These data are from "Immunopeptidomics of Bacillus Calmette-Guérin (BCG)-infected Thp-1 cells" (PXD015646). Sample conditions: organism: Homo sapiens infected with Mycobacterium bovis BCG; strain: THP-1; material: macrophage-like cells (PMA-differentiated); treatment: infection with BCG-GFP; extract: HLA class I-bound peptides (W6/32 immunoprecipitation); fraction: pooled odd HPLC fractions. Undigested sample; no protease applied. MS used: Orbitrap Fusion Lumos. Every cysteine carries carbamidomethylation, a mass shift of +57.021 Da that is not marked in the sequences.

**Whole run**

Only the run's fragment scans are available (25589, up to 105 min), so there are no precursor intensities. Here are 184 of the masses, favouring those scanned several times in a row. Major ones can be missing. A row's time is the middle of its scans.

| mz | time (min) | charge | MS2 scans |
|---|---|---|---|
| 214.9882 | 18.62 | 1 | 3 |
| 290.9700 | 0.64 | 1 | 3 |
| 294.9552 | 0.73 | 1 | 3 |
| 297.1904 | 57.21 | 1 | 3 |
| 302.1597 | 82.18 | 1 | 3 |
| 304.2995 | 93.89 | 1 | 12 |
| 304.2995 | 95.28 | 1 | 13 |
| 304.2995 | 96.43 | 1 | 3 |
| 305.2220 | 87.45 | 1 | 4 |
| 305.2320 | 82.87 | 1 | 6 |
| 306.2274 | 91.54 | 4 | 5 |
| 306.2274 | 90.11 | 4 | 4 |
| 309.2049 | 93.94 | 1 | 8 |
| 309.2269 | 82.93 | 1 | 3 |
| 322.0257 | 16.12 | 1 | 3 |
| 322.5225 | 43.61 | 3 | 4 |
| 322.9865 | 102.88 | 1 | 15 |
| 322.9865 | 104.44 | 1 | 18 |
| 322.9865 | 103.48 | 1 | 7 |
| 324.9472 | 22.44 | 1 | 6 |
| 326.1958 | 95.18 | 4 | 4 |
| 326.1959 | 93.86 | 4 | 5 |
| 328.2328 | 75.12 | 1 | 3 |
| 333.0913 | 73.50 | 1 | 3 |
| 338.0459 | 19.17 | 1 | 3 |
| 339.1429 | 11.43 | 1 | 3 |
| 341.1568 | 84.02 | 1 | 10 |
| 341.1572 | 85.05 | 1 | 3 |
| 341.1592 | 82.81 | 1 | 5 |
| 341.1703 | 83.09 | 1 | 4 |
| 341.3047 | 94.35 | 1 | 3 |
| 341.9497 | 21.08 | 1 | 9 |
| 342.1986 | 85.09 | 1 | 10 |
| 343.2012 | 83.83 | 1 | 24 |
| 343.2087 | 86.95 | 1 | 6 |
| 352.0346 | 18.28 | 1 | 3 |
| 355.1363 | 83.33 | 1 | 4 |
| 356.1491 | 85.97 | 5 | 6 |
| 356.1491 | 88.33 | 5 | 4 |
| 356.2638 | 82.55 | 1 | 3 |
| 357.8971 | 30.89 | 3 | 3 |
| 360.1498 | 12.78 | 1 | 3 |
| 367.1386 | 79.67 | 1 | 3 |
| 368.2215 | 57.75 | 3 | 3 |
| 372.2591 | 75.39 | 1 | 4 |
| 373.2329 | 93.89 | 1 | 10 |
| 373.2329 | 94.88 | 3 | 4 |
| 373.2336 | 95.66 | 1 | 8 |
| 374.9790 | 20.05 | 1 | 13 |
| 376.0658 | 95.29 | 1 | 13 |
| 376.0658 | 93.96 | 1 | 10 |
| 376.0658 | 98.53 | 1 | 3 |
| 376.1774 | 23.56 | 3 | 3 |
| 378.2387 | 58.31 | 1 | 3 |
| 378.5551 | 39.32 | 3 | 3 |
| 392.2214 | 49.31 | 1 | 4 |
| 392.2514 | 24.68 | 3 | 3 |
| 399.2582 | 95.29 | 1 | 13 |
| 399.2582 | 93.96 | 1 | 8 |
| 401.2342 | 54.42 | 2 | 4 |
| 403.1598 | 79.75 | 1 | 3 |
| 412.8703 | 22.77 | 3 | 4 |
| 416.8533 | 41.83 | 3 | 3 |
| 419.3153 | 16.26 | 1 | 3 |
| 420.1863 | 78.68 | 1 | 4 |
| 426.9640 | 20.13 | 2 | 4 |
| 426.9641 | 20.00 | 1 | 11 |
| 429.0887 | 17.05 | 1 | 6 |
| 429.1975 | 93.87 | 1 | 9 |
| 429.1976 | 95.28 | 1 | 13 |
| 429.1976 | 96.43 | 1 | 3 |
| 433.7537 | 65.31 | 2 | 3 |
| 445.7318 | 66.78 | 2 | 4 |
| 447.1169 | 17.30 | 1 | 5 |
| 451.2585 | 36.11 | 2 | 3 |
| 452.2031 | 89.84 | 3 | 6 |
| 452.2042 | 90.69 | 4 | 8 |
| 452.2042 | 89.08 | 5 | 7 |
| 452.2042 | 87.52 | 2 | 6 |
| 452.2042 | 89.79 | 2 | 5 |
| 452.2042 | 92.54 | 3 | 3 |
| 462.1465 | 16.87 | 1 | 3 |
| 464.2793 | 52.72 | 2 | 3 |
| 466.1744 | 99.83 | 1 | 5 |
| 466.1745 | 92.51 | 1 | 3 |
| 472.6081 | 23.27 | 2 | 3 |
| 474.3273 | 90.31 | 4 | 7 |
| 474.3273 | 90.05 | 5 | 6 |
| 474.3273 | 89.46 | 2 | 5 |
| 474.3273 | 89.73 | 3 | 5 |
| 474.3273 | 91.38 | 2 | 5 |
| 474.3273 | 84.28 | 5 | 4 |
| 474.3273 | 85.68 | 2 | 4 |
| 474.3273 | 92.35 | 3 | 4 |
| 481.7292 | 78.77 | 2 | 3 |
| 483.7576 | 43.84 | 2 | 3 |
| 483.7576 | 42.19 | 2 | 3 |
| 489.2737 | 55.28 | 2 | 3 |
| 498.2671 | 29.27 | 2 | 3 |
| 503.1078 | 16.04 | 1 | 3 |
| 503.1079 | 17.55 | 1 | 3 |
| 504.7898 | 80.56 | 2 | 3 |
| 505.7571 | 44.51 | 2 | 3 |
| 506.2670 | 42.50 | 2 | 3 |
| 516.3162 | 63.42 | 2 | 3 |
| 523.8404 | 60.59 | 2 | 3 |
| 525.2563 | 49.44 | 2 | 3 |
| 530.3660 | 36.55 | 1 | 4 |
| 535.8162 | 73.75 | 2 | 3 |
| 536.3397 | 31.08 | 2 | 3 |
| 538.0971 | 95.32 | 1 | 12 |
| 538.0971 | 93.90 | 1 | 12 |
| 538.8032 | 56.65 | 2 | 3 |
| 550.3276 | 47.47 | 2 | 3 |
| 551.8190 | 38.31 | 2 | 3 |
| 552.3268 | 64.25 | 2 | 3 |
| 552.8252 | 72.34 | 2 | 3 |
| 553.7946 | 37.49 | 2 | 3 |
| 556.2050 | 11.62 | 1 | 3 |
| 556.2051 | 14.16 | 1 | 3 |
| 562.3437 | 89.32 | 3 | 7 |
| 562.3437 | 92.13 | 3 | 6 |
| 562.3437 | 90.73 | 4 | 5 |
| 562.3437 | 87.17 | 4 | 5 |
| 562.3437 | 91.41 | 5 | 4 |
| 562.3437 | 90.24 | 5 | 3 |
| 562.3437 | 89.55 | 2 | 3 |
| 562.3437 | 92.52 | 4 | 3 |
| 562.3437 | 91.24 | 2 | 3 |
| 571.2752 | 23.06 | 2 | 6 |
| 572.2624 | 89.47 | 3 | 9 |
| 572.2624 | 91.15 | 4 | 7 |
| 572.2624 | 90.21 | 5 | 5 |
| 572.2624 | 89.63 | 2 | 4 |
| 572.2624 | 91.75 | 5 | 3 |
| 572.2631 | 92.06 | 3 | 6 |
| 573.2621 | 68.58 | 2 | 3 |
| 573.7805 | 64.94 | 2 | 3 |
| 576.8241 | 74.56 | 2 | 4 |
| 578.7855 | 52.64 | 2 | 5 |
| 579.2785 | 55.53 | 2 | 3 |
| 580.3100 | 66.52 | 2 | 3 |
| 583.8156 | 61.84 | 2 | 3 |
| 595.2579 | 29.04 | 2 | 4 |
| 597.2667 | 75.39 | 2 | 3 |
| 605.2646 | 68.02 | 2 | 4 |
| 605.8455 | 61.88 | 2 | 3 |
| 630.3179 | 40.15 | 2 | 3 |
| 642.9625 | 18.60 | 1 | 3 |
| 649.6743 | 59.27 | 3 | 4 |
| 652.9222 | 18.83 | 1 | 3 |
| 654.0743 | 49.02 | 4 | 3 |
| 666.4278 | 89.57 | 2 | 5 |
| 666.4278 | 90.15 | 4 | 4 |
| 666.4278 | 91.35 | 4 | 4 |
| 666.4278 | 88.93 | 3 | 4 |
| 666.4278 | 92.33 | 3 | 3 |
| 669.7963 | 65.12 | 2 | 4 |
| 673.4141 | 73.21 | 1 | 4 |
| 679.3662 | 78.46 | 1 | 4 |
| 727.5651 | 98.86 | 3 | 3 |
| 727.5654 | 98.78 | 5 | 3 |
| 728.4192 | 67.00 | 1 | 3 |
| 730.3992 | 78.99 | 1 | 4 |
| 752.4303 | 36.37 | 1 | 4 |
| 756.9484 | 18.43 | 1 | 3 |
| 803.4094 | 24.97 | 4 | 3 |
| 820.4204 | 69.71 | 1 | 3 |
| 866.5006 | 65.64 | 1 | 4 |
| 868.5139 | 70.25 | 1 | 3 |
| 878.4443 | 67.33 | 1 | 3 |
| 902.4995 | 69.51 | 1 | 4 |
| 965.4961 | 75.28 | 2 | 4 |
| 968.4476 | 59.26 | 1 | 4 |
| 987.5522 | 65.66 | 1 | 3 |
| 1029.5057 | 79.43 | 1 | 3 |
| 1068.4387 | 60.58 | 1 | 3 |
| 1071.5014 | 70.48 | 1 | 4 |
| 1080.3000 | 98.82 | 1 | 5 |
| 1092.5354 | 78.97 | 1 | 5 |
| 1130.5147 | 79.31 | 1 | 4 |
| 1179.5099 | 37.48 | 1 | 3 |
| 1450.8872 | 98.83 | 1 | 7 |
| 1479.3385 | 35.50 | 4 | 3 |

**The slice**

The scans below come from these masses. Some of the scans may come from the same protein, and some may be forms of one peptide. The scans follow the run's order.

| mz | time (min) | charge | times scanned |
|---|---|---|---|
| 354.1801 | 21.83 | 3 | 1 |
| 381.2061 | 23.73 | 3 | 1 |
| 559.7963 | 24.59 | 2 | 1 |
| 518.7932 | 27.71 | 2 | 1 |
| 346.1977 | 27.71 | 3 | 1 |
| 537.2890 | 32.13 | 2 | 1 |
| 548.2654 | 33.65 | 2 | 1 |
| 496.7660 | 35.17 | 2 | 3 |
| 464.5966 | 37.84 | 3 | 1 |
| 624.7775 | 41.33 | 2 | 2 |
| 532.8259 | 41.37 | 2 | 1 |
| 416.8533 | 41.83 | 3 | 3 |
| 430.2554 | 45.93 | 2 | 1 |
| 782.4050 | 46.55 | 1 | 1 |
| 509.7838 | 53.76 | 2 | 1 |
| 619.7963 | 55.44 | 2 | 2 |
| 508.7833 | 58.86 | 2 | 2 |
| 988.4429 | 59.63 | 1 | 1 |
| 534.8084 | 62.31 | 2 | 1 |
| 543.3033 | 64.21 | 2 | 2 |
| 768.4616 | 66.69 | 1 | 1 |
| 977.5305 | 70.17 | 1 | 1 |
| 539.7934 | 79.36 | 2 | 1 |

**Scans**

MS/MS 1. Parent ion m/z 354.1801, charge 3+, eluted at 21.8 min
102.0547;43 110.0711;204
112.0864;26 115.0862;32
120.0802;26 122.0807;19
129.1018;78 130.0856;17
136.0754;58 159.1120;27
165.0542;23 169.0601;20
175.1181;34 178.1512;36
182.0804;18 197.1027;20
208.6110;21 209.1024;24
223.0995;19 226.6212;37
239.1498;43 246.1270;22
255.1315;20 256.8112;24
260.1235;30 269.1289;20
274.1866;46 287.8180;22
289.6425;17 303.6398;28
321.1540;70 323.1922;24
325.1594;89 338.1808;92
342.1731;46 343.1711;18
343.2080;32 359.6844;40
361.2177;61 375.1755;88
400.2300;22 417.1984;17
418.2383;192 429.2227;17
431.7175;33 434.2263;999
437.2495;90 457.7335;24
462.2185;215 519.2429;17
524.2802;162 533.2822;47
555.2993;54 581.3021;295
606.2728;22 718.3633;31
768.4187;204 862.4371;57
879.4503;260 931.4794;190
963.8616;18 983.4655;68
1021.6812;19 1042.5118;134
Labelled peaks:
- 182.0804: y1
- 338.1808: y2
- 437.2495: y3
- 524.2802: y4
- 581.3021: y5
- 718.3633: y6
- 359.6844: y6++
- 931.4794: y8
- 343.1711: b3
- 269.1289: b5++
- 879.4503: b8
- 321.1540: y2-NH3
- 429.2227: y7-NH3++
- 457.7335: y8-NH3++
- 169.0601: b2-H2O
- 325.1594: b3-H2O
- 462.2185: b4-H2O
- 519.2429: b5-H2O
- 260.1235: b5-H2O++
- 606.2728: b6-H2O
- 303.6398: b6-H2O++
- 431.7175: b8-NH3++
- 102.0547: a1
- 343.2080: internal SVR
- 400.2300: internal GSVR
- 110.0711: H immonium
- 112.0864: R-NH3 immonium
- 136.0754: Y immonium
Proposed sequence: EGRHGSVRY
Confidence: firm
Protein: Arrestin domain-containing protein 3 (ARRDC3, Q96B67, Homo sapiens)

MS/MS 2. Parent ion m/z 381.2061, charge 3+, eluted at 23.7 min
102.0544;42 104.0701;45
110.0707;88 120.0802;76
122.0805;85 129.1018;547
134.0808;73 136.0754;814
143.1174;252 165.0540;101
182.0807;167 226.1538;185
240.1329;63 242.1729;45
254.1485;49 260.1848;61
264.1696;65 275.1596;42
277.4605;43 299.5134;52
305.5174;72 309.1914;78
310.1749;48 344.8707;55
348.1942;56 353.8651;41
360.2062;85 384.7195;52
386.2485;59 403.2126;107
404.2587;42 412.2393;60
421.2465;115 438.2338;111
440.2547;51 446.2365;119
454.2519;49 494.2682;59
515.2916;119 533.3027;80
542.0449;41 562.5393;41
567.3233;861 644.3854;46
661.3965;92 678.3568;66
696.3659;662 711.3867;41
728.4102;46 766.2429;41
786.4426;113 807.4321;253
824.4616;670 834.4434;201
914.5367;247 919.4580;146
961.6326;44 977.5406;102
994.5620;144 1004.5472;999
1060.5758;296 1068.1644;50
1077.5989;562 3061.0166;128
Labelled peaks:
- 182.0807: y1
- 310.1749: y2
- 567.3233: y4
- 696.3659: y5
- 824.4616: y6
- 994.5620: y8
- 275.1596: y4-H2O++
- 678.3568: y5-H2O
- 807.4321: y6-NH3
- 977.5406: y8-NH3
- 254.1485: b3-CH4SO
- 386.2485: internal TRK
- 515.2916: internal KETR
- 102.0544: E immonium
- 136.0754: Y immonium
Proposed sequence: M[Oxidation]GIKETRKY
Confidence: firm
Protein: Large ribosomal subunit protein uL24m (MRPL24, Q96A35, Homo sapiens)

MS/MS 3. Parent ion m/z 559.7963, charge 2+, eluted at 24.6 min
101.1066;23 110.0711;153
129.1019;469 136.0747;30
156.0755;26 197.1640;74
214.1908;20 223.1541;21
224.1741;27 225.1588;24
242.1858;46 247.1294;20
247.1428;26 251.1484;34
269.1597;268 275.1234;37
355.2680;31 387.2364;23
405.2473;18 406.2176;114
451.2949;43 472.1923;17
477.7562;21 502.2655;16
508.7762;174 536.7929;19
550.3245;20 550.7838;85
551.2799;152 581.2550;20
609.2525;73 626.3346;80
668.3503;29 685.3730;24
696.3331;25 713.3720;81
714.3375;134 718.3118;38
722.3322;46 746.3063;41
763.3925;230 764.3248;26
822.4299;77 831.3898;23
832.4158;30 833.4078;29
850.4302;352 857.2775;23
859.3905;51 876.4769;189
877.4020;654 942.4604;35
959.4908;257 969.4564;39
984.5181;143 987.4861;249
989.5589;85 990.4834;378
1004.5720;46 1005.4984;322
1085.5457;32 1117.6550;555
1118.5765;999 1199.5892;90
Labelled peaks:
- 269.1597: y2
- 406.2176: y3
- 714.3375: y6
- 877.4020: y7
- 990.4834: y8
- 242.1858: b2
- 405.2473: b3
- 713.3720: b6
- 850.4302: b7
- 987.4861: b8
- 251.1484: y2-H2O
- 224.1741: b2-H2O
- 225.1588: b2-NH3
- 387.2364: b3-H2O
- 502.2655: b4-NH3
- 832.4158: b7-H2O
- 833.4078: b7-NH3
- 101.1066: a1
- 214.1908: a2
- 685.3730: a6
- 822.4299: a7
- 959.4908: a8
- 550.7838: precursor-H2O++
- 551.2799: precursor-NH3++
- 1118.5765: precursor
- 472.1923: internal YNGH
- 110.0711: H immonium
- 136.0747: Y immonium
Proposed sequence: KLYNGHHHL
Confidence: firm
Protein: Gap junction alpha-3 protein (GJA3, Q9Y6H8, Homo sapiens)
Probably mixed in: KLIHSNHRL (2+, m/z 559.33): b3 355.2680, y5 626.3346, y6 763.3925, y7 876.4769, y8 989.5589

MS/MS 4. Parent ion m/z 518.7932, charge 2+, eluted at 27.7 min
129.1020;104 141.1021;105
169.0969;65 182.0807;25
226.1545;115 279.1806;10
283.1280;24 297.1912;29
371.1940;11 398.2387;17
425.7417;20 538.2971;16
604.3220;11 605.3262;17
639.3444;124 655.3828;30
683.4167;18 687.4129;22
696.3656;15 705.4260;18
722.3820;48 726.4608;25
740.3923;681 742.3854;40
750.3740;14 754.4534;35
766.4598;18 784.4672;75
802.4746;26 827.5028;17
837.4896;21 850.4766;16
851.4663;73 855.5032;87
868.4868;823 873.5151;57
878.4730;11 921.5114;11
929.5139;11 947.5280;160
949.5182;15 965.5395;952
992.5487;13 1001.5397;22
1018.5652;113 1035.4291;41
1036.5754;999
Labelled peaks:
- 182.0807: y1
- 283.1280: y2
- 538.2971: y4
- 639.3444: y5
- 740.3923: y6
- 868.4868: y7
- 965.5395: y8
- 169.0969: b2
- 297.1912: b3
- 398.2387: b4
- 655.3828: b6
- 754.4534: b7
- 855.5032: b8
- 722.3820: y6-H2O
- 850.4766: y7-H2O
- 851.4663: y7-NH3
- 425.7417: y7-H2O++
- 947.5280: y8-H2O
- 279.1806: b3-H2O
- 837.4896: b8-H2O
- 141.1021: a2
- 726.4608: a7
- 827.5028: a8
- 1036.5754: precursor
- 226.1545: internal PK
- 683.4167: internal PKTTRV
Proposed sequence: APKTTRVTY
Confidence: firm
Protein: Dolichyl-diphosphooligosaccharide--protein glycosyltransferase subunit 2 (RPN2, P04844, Homo sapiens)

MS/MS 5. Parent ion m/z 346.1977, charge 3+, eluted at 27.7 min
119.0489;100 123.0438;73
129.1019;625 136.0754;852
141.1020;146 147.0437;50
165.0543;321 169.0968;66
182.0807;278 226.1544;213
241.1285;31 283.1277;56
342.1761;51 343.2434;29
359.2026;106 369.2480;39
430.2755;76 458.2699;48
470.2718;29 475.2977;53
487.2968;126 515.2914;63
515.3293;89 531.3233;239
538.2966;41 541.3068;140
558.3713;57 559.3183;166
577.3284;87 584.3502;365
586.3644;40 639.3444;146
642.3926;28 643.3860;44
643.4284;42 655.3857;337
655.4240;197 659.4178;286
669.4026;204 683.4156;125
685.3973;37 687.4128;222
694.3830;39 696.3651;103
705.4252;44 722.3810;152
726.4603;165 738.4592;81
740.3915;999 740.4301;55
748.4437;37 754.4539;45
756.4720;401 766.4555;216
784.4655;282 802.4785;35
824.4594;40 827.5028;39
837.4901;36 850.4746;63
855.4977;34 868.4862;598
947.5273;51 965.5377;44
The same neutral mass as scan 4, at another charge and at about the same time. Recurring here: that scan's b8, y1, y2, y4, y5, y6, y7 and y8.
Labelled peaks:
- 182.0807: y1
- 283.1277: y2
- 538.2966: y4
- 639.3444: y5
- 740.3915: y6
- 868.4862: y7
- 965.5377: y8
- 169.0968: b2
- 655.3857: b6
- 754.4539: b7
- 855.4977: b8
- 722.3810: y6-H2O
- 850.4746: y7-H2O
- 947.5273: y8-H2O
- 837.4901: b8-H2O
- 141.1020: a2
- 726.4603: a7
- 827.5028: a8
- 359.2026: internal TTR
- 458.2699: internal TTRV
- 487.2968: internal KTTR
- 584.3502: internal PKTTR
- 683.4156: internal PKTTRV
- 136.0754: Y immonium
Proposed sequence: APKTTRVTY
Confidence: firm
Protein: Dolichyl-diphosphooligosaccharide--protein glycosyltransferase subunit 2 (RPN2, P04844, Homo sapiens)

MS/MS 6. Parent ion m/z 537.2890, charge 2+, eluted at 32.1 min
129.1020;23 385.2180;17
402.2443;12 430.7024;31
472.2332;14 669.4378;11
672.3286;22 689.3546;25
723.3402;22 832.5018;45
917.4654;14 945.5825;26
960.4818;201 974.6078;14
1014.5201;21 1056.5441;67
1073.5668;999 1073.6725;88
Labelled peaks: none made
Proposed sequence: none found

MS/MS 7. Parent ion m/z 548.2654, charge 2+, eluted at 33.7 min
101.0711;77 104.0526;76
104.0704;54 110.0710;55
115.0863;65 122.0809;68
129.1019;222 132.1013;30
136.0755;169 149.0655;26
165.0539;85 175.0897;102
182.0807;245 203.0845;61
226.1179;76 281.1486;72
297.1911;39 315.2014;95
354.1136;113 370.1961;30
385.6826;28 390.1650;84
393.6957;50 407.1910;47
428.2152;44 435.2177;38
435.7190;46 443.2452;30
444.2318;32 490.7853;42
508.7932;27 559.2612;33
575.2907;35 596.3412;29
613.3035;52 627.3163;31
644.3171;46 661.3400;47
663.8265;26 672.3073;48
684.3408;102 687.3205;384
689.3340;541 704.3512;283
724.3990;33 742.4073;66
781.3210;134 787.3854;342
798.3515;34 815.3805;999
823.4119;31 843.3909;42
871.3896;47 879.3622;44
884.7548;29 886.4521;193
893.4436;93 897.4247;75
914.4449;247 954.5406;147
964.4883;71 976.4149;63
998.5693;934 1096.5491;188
Labelled peaks:
- 182.0807: y1
- 281.1486: y2
- 893.4436: y7
- 964.4883: y8
- 203.0845: b2
- 559.2612: b5
- 687.3205: b6
- 815.3805: b7
- 914.4449: b8
- 798.3515: b7-NH3
- 897.4247: b8-NH3
- 175.0897: a2
- 787.3854: a7
- 886.4521: a8
- 101.0711: Q immonium
- 104.0526: M immonium
- 136.0755: Y immonium
Proposed sequence: MAAREQQVY
Confidence: firm
Protein: Mitofusin-2 (MFN2, O95140, Homo sapiens)

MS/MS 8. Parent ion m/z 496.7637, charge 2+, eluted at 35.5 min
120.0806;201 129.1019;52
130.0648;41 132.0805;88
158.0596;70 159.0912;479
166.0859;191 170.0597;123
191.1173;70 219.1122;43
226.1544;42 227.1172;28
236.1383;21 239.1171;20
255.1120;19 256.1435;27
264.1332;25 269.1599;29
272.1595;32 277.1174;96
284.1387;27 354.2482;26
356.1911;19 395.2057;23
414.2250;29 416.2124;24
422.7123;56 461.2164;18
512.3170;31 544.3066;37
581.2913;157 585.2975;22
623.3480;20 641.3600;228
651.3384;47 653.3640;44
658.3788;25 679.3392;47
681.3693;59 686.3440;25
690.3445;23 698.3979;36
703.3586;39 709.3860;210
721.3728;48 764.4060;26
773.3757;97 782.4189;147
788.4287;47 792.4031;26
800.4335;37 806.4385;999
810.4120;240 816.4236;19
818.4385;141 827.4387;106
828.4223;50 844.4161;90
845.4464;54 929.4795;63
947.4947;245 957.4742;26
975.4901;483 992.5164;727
Labelled peaks:
- 166.0859: y1
- 581.2913: y5
- 709.3860: y6
- 806.4385: y7
- 284.1387: b2
- 698.3979: b6
- 827.4387: b7
- 414.2250: b7++
- 277.1174: y2-H2O
- 788.4287: y7-H2O
- 395.2057: b3-NH3
- 681.3693: b6-NH3
- 810.4120: b7-NH3
- 256.1435: a2
- 992.5164: precursor
- 226.1544: internal PK
- 354.2482: internal PKK
- 416.2124: internal KSAE
- 512.3170: internal PKKSA
- 641.3600: internal PKKSAE
- 120.0806: F immonium
- 159.0912: W immonium
Proposed sequence: WPKKSAEF
Confidence: firm
Protein: Large ribosomal subunit protein uL22 (RPL17, P18621, Homo sapiens)

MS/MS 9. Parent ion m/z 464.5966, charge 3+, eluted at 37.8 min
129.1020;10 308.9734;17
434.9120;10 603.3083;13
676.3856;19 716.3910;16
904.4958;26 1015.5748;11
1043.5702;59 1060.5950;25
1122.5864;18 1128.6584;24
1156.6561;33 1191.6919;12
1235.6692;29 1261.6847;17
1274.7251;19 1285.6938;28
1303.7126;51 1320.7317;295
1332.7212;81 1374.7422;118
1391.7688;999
Labelled peaks:
- 603.3083: y5
- 716.3910: y6
- 1122.5864: y9
- 1235.6692: y10
- 676.3856: b5
- 904.4958: b7
- 1060.5950: b8
- 1043.5702: b8-NH3
- 1156.6561: b9-NH3
- 1285.6938: b10-NH3
- 1391.7688: precursor
Proposed sequence: RIYSRIDRLEA
Confidence: good
Protein: Biogenesis of lysosome-related organelles complex 1 subunit 4 (BLOC1S4, Q9NUP1, Homo sapiens)

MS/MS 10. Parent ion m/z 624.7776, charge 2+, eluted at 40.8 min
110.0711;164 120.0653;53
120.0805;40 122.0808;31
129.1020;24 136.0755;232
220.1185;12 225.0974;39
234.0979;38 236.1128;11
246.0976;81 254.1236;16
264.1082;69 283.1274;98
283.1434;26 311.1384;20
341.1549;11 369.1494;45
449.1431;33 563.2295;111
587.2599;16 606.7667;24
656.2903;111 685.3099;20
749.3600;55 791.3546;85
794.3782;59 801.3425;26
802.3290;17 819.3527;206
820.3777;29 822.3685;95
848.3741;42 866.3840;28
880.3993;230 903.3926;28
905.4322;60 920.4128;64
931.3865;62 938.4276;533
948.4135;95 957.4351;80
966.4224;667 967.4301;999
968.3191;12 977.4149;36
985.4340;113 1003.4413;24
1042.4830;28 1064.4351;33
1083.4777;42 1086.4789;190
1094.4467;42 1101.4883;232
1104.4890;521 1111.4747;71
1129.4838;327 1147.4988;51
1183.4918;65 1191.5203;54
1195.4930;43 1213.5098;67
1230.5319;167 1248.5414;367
Labelled peaks:
- 120.0653: y1
- 283.1274: y2
- 749.3600: y5
- 880.3993: y6
- 967.4301: y7
- 1104.4890: y8
- 1191.5203: y9
- 369.1494: b4
- 656.2903: b6
- 819.3527: b7
- 966.4224: b8
- 1129.4838: b9
- 1086.4789: y8-H2O
- 587.2599: y9-H2O++
- 264.1082: b3-H2O
- 801.3425: b7-H2O
- 802.3290: b7-NH3
- 948.4135: b8-H2O
- 1111.4747: b9-H2O
- 254.1236: a3
- 341.1549: a4
- 791.3546: a7
- 938.4276: a8
- 1101.4883: a9
- 1248.5414: precursor
- 225.0974: internal SH
- 283.1434: internal YF-CO
- 311.1384: internal YF
- 110.0711: H immonium
- 120.0805: F immonium
- 136.0755: Y immonium
Proposed sequence: GSHSMRYFYT
Confidence: firm
Protein: HLA class I histocompatibility antigen, B alpha chain (HLA-B, P01889, Homo sapiens)

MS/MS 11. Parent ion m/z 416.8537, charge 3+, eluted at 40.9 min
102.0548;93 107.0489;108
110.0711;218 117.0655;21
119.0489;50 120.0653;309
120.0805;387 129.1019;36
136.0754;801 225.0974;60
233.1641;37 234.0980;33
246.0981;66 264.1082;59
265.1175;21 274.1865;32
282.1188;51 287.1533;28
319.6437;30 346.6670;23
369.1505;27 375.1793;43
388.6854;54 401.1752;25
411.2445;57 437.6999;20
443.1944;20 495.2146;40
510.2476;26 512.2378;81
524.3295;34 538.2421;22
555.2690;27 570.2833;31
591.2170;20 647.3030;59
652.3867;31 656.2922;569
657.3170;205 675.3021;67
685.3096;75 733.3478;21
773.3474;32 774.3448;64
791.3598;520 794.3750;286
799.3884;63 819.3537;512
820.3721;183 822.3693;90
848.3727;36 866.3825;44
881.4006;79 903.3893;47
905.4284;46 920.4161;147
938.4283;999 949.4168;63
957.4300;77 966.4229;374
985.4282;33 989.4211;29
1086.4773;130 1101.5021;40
Same neutral mass as scan 10, at another charge and at about the same time. Recurring here: that scan's b4, b6, b7, b8 and y1.
Labelled peaks:
- 120.0653: y1
- 375.1793: y5++
- 282.1188: b3
- 369.1505: b4
- 656.2922: b6
- 819.3537: b7
- 966.4229: b8
- 102.0548: y1-H2O
- 265.1175: y2-H2O
- 1086.4773: y8-H2O
- 264.1082: b3-H2O
- 319.6437: b6-H2O++
- 401.1752: b7-H2O++
- 117.0655: a2
- 791.3598: a7
- 938.4283: a8
- 225.0974: internal SH
- 512.2378: internal HSMR
- 538.2421: internal SMRY
- 110.0711: H immonium
- 120.0805: F immonium
- 136.0754: Y immonium
Proposed sequence: GSHSMRYFYT
Confidence: firm
Protein: HLA class I histocompatibility antigen, B alpha chain (HLA-B, P01889, Homo sapiens)

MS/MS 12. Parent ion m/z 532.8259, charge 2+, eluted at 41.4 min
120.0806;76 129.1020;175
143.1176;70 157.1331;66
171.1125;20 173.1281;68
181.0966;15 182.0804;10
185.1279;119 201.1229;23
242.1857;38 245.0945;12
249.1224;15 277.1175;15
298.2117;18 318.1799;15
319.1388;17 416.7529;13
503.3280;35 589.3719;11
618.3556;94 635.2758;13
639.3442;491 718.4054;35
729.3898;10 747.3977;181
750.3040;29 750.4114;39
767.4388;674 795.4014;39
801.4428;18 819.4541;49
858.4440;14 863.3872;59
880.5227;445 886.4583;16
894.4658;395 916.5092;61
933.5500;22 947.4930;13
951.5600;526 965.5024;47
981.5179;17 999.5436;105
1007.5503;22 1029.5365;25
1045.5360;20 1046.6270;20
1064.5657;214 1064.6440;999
Labelled peaks:
- 639.3442: y5
- 767.4388: y6
- 880.5227: y7
- 951.5600: y8
- 185.1279: b2
- 298.2117: b3
- 589.3719: b5
- 416.7529: b7++
- 933.5500: b8
- 750.4114: y6-NH3
- 157.1331: a2
- 1064.6440: precursor
- 242.1857: internal IK
Proposed sequence: IAIKYSRTL
Confidence: firm
Protein: AF4/FMR2 family member 1 (AFF1, P51825, Homo sapiens)

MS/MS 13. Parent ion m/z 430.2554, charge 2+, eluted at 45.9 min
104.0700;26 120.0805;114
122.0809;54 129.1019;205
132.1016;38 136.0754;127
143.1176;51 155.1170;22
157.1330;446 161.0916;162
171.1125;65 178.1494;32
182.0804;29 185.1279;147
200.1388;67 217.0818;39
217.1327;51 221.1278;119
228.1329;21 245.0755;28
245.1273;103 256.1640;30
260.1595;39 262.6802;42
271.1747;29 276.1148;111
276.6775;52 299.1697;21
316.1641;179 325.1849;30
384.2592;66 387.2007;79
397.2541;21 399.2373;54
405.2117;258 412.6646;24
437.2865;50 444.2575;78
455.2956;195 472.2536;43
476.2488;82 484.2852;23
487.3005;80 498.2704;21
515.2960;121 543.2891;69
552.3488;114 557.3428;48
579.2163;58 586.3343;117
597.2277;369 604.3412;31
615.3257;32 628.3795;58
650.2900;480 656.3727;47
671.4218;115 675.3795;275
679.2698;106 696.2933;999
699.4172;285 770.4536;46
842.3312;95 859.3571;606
Labelled peaks:
- 161.0916: y2
- 405.2117: y4
- 476.2488: y5
- 604.3412: y6
- 675.3795: y7
- 185.1279: b2
- 256.1640: b3
- 384.2592: b4
- 455.2956: b5
- 552.3488: b6
- 276.6775: b6++
- 699.4172: b7
- 770.4536: b8
- 387.2007: y4-H2O
- 437.2865: b5-H2O
- 157.1330: a2
- 671.4218: a7
- 271.1747: internal AKA
- 316.1641: internal APF
- 444.2575: internal KAPF
- 120.0805: F immonium
Proposed sequence: ALAKAPFAA
Confidence: firm
Protein: Proteasome subunit beta type-2 (PSMB2, P49721, Homo sapiens)

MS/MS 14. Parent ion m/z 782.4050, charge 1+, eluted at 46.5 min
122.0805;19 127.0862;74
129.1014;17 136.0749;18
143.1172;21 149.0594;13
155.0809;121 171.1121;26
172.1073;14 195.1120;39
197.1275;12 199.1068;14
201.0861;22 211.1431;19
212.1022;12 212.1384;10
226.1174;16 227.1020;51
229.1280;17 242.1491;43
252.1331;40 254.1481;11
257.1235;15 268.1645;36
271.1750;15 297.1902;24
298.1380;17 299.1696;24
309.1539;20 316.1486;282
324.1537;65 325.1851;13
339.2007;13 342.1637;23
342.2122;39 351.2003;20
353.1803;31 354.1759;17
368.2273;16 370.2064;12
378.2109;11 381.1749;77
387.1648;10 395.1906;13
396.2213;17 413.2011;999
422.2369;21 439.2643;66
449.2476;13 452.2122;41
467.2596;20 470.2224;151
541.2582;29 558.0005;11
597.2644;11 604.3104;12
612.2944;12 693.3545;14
Labelled peaks:
- 316.1486: y3
- 413.2011: y4
- 470.2224: y5
- 541.2582: y6
- 612.2944: y7
- 171.1121: b2
- 242.1491: b3
- 370.2064: b5
- 467.2596: b6
- 693.3545: b8
- 201.0861: y2-H2O
- 298.1380: y3-H2O
- 395.1906: y4-H2O
- 452.2122: y5-H2O
- 449.2476: b6-H2O
- 143.1172: a2
- 342.2122: a5
- 439.2643: a6
- 127.0862: internal GP-CO
- 155.0809: internal GP
- 195.1120: internal PP
- 199.1068: internal PE-CO
- 226.1174: internal AGP
- 227.1020: internal PE
- 252.1331: internal GPP
- 324.1537: internal PPE
- 381.1749: internal GPPE
Proposed sequence: GLAAGPPEA
Confidence: firm
Protein: FLYWCH family member 2 (FLYWCH2, Q96CP2, Homo sapiens)

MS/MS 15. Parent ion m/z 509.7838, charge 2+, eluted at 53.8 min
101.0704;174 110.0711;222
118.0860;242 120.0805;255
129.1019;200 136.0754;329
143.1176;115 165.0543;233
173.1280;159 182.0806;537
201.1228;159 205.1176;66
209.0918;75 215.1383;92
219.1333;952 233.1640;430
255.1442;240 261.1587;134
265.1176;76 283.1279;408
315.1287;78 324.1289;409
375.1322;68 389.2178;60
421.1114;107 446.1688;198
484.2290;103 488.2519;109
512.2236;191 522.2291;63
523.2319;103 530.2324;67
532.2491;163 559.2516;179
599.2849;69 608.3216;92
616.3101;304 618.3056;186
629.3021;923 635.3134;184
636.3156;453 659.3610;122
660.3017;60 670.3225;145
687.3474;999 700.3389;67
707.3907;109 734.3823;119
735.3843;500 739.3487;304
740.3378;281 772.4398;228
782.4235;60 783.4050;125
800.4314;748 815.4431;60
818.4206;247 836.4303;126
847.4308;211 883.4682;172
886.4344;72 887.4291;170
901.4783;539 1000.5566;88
Labelled peaks:
- 118.0860: y1
- 219.1333: y2
- 488.2519: b4
- 616.3101: b5
- 687.3474: b6
- 800.4314: b7
- 901.4783: b8
- 201.1228: y2-H2O
- 599.2849: b5-NH3
- 670.3225: b6-NH3
- 782.4235: b7-H2O
- 783.4050: b7-NH3
- 883.4682: b8-H2O
- 772.4398: a7
- 315.1287: internal DQA
- 375.1322: internal MDQ
- 446.1688: internal MDQA
- 101.0704: Q immonium
Proposed sequence: KIMDQAITV
Confidence: firm
Protein: Propionyl-CoA carboxylase beta chain, mitochondrial (PCCB, P05166, Homo sapiens)

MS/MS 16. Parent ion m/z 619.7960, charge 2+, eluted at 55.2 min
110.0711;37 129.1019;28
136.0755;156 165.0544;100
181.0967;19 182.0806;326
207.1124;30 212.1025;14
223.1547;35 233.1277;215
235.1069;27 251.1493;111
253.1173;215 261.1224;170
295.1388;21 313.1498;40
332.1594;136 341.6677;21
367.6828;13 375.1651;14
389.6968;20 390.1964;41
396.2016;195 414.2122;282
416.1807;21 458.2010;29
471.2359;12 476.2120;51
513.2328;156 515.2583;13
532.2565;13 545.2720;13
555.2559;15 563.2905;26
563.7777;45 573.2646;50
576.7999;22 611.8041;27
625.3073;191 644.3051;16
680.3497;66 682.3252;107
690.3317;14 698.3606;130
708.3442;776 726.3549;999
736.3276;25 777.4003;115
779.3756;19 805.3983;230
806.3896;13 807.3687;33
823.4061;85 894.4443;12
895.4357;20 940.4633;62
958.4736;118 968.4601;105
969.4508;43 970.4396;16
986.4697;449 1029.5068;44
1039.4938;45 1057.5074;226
Labelled peaks:
- 182.0806: y1
- 253.1173: y2
- 416.1807: y3
- 513.2328: y4
- 251.1493: b2
- 414.2122: b3
- 625.3073: b5
- 726.3549: b6
- 823.4061: b7
- 986.4697: b8
- 1057.5074: b9
- 235.1069: y2-H2O
- 807.3687: y7-H2O
- 396.2016: b3-H2O
- 708.3442: b6-H2O
- 805.3983: b7-H2O
- 968.4601: b8-H2O
- 969.4508: b8-NH3
- 1039.4938: b9-H2O
- 223.1547: a2
- 698.3606: a6
- 958.4736: a8
- 1029.5068: a9
- 212.1025: internal PN
- 233.1277: internal YP-CO
- 261.1224: internal YP
- 295.1388: internal PNT-H2O
- 313.1498: internal PNT
- 332.1594: internal PYA
- 375.1651: internal YPN
- 476.2120: internal YPNT
- 573.2646: internal PNTPY
- 644.3051: internal PNTPYA
- 110.0711: H immonium
- 136.0755: Y immonium
Proposed sequence: HLYPNTPYAY
Confidence: firm
Protein: DNA repair nuclease/redox regulator APEX1 (APEX1, P27695, Homo sapiens)

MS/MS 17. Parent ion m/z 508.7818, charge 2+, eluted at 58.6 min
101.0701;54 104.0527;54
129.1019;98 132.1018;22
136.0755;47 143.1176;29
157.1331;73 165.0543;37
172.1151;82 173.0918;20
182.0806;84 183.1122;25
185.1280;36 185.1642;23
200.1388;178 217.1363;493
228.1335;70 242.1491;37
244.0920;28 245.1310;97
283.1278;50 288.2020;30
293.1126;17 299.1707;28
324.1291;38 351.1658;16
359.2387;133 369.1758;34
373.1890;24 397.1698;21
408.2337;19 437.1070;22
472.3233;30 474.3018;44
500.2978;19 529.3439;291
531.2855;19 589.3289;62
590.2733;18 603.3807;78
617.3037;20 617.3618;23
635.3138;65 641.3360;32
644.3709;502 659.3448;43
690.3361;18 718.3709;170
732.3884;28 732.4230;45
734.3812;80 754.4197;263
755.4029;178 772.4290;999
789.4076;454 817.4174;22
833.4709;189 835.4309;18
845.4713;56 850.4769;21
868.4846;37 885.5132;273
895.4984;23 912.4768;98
Labelled peaks:
- 132.1018: y1
- 288.2020: y2
- 359.2387: y3
- 472.3233: y4
- 529.3439: y5
- 644.3709: y6
- 772.4290: y7
- 885.5132: y8
- 245.1310: b2
- 373.1890: b3
- 754.4197: y7-H2O
- 755.4029: y7-NH3
- 868.4846: y8-NH3
- 217.1363: a2
- 157.1331: internal IA-CO
- 185.1280: internal IA
- 242.1491: internal LQ
- 244.0920: internal QD
- 101.0701: Q immonium
- 104.0527: M immonium
Proposed sequence: MLQDGIARL
Confidence: firm
Protein: Ribosomal oxygenase 1 (RIOX1, Q9H6W3, Homo sapiens)

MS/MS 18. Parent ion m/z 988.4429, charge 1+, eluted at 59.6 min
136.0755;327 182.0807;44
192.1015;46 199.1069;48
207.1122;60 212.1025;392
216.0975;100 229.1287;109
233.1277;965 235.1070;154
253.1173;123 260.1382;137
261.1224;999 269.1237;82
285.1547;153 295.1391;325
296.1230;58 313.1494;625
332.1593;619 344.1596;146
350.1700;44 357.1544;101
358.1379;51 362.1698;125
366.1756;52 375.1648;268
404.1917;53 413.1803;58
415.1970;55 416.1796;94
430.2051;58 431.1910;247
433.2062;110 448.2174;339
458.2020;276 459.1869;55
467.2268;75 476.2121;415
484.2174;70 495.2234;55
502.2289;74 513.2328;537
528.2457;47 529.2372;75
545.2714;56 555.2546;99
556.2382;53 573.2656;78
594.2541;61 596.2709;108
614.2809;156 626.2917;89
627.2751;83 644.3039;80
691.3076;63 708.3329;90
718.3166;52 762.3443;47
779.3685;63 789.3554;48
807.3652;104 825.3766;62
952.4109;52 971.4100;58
Compared with scan 16, the neutral mass is about 250.14 Da lighter. Recurring here: scan 16's y1, y2, y3 and y4. Shifted by that mass: scan 16's b5 to 375.1648 (b3 here), b6 to 476.2121 (b4 here), b7 to 573.2656 (b5 here), b9 to 807.3652 (b7 here).
Labelled peaks:
- 182.0807: y1
- 253.1173: y2
- 416.1796: y3
- 513.2328: y4
- 614.2809: y5
- 825.3766: y7
- 261.1224: b2
- 375.1648: b3
- 476.2121: b4
- 573.2656: b5
- 807.3652: b7
- 235.1070: y2-H2O
- 495.2234: y4-H2O
- 596.2709: y5-H2O
- 458.2020: b4-H2O
- 459.1869: b4-NH3
- 555.2546: b5-H2O
- 556.2382: b5-NH3
- 718.3166: b6-H2O
- 789.3554: b7-H2O
- 233.1277: a2
- 448.2174: a4
- 545.2714: a5
- 779.3685: a7
- 971.4100: precursor-NH3
- 199.1069: internal TP
- 212.1025: internal PN
- 216.0975: internal NT
- 295.1391: internal PNT-H2O
- 313.1494: internal PNT
- 332.1593: internal PYA
- 344.1596: internal TPY-H2O
- 362.1698: internal TPY
- 433.2062: internal TPYA
- 644.3039: internal PNTPYA
- 136.0755: Y immonium
Proposed sequence: YPNTPYAY
Confidence: firm
Protein: DNA repair nuclease/redox regulator APEX1 (APEX1, P27695, Homo sapiens)

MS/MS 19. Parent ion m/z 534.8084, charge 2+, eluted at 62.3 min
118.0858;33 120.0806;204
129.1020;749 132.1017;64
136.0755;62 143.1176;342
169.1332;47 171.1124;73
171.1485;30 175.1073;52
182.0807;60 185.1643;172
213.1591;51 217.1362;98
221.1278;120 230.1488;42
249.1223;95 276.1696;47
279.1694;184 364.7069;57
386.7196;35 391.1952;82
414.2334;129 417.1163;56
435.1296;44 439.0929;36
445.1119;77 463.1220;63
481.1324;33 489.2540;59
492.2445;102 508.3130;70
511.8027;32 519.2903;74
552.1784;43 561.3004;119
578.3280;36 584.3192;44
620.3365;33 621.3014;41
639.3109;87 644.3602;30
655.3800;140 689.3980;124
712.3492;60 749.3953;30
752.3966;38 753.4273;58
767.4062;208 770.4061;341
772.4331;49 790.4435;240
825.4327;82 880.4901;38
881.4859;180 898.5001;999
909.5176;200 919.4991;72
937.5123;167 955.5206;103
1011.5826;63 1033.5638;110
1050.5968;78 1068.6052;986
Labelled peaks:
- 132.1017: y1
- 279.1694: y2
- 508.3130: y4
- 655.3800: y5
- 770.4061: y6
- 898.5001: y7
- 1011.5826: y8
- 171.1124: b2
- 414.2334: b4
- 561.3004: b5
- 689.3980: b6
- 790.4435: b7
- 937.5123: b8
- 752.3966: y6-H2O
- 880.4901: y7-H2O
- 772.4331: b7-H2O
- 386.7196: b7-H2O++
- 919.4991: b8-H2O
- 143.1176: a2
- 909.5176: a8
- 1068.6052: precursor
- 221.1278: internal TF-CO
- 230.1488: internal KT
- 249.1223: internal TF
- 276.1696: internal FK
- 391.1952: internal KDF
- 492.2445: internal DFKT
- 519.2903: internal KDFK
- 120.0806: F immonium
Proposed sequence: GLKDFKTFL
Confidence: firm
Protein: RANBP2-like and GRIP domain-containing protein 1 (RGPD1, P0DJD0, Homo sapiens) (or a close relative)

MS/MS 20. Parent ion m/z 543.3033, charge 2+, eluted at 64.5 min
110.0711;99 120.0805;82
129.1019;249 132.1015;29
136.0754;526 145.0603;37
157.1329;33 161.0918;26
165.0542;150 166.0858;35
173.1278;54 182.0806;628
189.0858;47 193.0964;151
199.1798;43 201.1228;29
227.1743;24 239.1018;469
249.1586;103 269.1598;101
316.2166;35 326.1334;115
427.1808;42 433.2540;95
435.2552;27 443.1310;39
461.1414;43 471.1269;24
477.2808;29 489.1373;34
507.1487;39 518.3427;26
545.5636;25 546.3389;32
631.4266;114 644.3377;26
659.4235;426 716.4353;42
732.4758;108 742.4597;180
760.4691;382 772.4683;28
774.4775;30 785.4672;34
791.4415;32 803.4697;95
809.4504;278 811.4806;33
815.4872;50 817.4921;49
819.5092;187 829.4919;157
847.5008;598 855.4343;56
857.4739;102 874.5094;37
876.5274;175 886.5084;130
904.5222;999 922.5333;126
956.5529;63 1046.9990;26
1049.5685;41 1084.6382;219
Labelled peaks:
- 182.0806: y1
- 239.1018: y2
- 326.1334: y3
- 427.1808: y4
- 809.4504: y7
- 922.5333: y8
- 433.2540: b3
- 546.3389: b4
- 659.4235: b5
- 760.4691: b6
- 847.5008: b7
- 904.5222: b8
- 791.4415: y7-H2O
- 742.4597: b6-H2O
- 829.4919: b7-H2O
- 886.5084: b8-H2O
- 249.1586: a2
- 518.3427: a4
- 631.4266: a5
- 732.4758: a6
- 819.5092: a7
- 876.5274: a8
- 145.0603: internal SG
- 161.0918: internal TS-CO
- 189.0858: internal TS
- 199.1798: internal LL-CO
- 227.1743: internal LL
- 136.0754: Y immonium
Proposed sequence: YLRLLTSGY
Confidence: firm
Protein: Ubiquitin thioesterase OTUB1 (OTUB1, Q96FW1, Homo sapiens)

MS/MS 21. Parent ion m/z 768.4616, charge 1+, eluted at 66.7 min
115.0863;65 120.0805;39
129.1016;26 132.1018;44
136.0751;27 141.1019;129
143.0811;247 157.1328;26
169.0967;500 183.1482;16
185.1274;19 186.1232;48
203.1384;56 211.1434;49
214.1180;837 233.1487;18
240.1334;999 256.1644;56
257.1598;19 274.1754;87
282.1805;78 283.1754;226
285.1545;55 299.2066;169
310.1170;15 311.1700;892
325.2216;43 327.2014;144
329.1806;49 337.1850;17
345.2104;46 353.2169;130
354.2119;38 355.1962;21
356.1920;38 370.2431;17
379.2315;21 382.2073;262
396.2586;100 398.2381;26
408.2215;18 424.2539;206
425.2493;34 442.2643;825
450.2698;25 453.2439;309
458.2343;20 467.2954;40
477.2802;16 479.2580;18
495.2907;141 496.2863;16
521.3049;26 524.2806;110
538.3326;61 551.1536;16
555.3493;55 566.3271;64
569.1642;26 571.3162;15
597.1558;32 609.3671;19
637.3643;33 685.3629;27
Labelled peaks:
- 132.1018: y1
- 203.1384: y2
- 274.1754: y3
- 345.2104: y4
- 442.2643: y5
- 555.3493: y6
- 143.0811: b2
- 214.1180: b3
- 327.2014: b4
- 424.2539: b5
- 495.2907: b6
- 566.3271: b7
- 637.3643: b8
- 185.1274: y2-H2O
- 256.1644: y3-H2O
- 477.2802: b6-H2O
- 115.0863: a2
- 186.1232: a3
- 299.2066: a4
- 396.2586: a5
- 467.2954: a6
- 538.3326: a7
- 609.3671: a8
- 240.1334: internal PAA
- 282.1805: internal ALP
- 311.1700: internal PAAA
- 353.2169: internal AALP
Proposed sequence: AAALPAAAL
Confidence: firm
Protein: Antigen peptide transporter 1 (TAP1, Q03518, Homo sapiens)

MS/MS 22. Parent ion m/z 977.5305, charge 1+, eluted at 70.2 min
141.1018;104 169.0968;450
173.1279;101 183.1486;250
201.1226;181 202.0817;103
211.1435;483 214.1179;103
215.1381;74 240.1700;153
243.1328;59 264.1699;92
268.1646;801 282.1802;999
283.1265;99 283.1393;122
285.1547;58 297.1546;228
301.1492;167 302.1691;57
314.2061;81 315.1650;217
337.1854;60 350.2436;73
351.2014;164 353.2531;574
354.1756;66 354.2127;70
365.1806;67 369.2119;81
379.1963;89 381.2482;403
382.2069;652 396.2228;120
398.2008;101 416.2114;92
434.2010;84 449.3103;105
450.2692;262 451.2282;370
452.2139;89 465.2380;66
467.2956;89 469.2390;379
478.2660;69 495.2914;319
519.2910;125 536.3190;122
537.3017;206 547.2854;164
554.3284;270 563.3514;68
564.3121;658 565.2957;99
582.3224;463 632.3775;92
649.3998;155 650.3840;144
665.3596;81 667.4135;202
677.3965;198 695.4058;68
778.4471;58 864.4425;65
Labelled peaks:
- 283.1265: y2
- 864.4425: y8
- 211.1435: b2
- 282.1802: b3
- 381.2482: b4
- 495.2914: b5
- 582.3224: b6
- 695.4058: b7
- 478.2660: b5-NH3
- 564.3121: b6-H2O
- 565.2957: b6-NH3
- 677.3965: b7-H2O
- 778.4471: b8-H2O
- 183.1486: a2
- 353.2531: a4
- 467.2956: a5
- 554.3284: a6
- 667.4135: a7
- 268.1646: internal PAV
- 283.1393: internal VNS-H2O
- 285.1547: internal AVN
- 297.1546: internal NSI-H2O
- 301.1492: internal VNS
- 302.1691: internal SIT
- 315.1650: internal NSI
- 382.2069: internal PAVN
- 416.2114: internal NSIT
- 469.2390: internal PAVNS
Proposed sequence: LPAVNSITY
Confidence: firm
Protein: Polycomb protein SCMH1 (SCMH1, Q96GD3, Homo sapiens)

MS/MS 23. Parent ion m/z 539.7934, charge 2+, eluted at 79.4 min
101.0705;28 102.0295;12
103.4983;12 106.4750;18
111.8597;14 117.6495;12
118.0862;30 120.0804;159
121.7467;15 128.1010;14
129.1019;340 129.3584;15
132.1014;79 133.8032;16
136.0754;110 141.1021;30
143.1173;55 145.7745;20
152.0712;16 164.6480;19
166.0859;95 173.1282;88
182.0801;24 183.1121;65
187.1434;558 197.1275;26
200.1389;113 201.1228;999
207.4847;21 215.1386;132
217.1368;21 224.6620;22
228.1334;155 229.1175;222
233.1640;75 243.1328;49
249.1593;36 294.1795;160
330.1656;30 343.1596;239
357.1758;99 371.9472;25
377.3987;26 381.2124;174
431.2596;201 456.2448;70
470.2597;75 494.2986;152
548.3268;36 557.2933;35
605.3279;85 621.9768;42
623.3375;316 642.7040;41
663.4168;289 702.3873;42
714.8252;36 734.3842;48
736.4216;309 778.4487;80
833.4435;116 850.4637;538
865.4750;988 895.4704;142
Labelled peaks:
- 166.0859: y1
- 294.1795: y2
- 381.2124: y3
- 494.2986: y4
- 623.3375: y5
- 736.4216: y6
- 850.4637: y7
- 229.1175: b2
- 343.1596: b3
- 456.2448: b4
- 605.3279: y5-H2O
- 833.4435: y7-NH3
- 201.1228: a2
- 200.1389: internal LN-CO
- 215.1386: internal LE-CO
- 228.1334: internal LN
- 243.1328: internal LE
- 330.1656: internal ELS
- 357.1758: internal NLE
- 470.2597: internal LNLE
- 120.0804: F immonium
Proposed sequence: DLNLELSKF
Confidence: firm
Protein: NADH dehydrogenase [ubiquinone] flavoprotein 3, mitochondrial (NDUFV3, P56181, Homo sapiens)

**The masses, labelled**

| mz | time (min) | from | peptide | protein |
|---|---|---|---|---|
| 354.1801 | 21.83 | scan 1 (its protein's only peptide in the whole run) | EGRHGSVRY | ARRDC3 (rests on one peptide) |
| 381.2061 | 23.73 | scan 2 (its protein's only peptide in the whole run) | M[Oxidation]GIKETRKY | MRPL24 (rests on one peptide) |
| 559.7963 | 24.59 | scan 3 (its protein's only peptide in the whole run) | KLYNGHHHL | GJA3 (rests on one peptide) |
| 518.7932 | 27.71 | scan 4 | APKTTRVTY | RPN2 |
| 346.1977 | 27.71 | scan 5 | APKTTRVTY | RPN2 |
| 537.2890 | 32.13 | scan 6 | unknown | - |
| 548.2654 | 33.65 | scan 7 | MAAREQQVY | MFN2 |
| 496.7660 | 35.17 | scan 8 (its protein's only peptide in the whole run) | WPKKSAEF | RPL17 (rests on one peptide) |
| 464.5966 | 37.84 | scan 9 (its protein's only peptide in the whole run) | RIYSRIDRLEA | BLOC1S4 (rests on one peptide) |
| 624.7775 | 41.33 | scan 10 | GSHSMRYFYT | HLA-B |
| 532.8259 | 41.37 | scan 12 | IAIKYSRTL | AFF1 |
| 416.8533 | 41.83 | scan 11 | GSHSMRYFYT | HLA-B |
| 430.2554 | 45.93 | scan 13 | ALAKAPFAA | PSMB2 |
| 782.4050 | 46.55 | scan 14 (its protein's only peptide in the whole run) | GLAAGPPEA | FLYWCH2 (rests on one peptide) |
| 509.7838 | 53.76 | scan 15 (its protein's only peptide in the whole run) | KIMDQAITV | PCCB (rests on one peptide) |
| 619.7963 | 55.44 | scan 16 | HLYPNTPYAY | APEX1 |
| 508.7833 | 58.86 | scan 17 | MLQDGIARL | RIOX1 |
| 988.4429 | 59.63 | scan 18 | YPNTPYAY | APEX1 |
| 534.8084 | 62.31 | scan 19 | GLKDFKTFL | RGPD1 (or a close relative) |
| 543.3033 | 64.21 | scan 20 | YLRLLTSGY | OTUB1 |
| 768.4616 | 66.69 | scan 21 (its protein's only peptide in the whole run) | AAALPAAAL | TAP1 (rests on one peptide) |
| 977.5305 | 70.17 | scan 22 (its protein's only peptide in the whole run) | LPAVNSITY | SCMH1 (rests on one peptide) |
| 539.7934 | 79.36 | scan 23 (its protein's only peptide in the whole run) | DLNLELSKF | NDUFV3 (rests on one peptide) |

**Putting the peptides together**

- Scans 16 and 18: 2 peptides of DNA repair nuclease/redox regulator APEX1 (APEX1, P27695, Homo sapiens). These scans cover residues 255-264 of its 318 residues.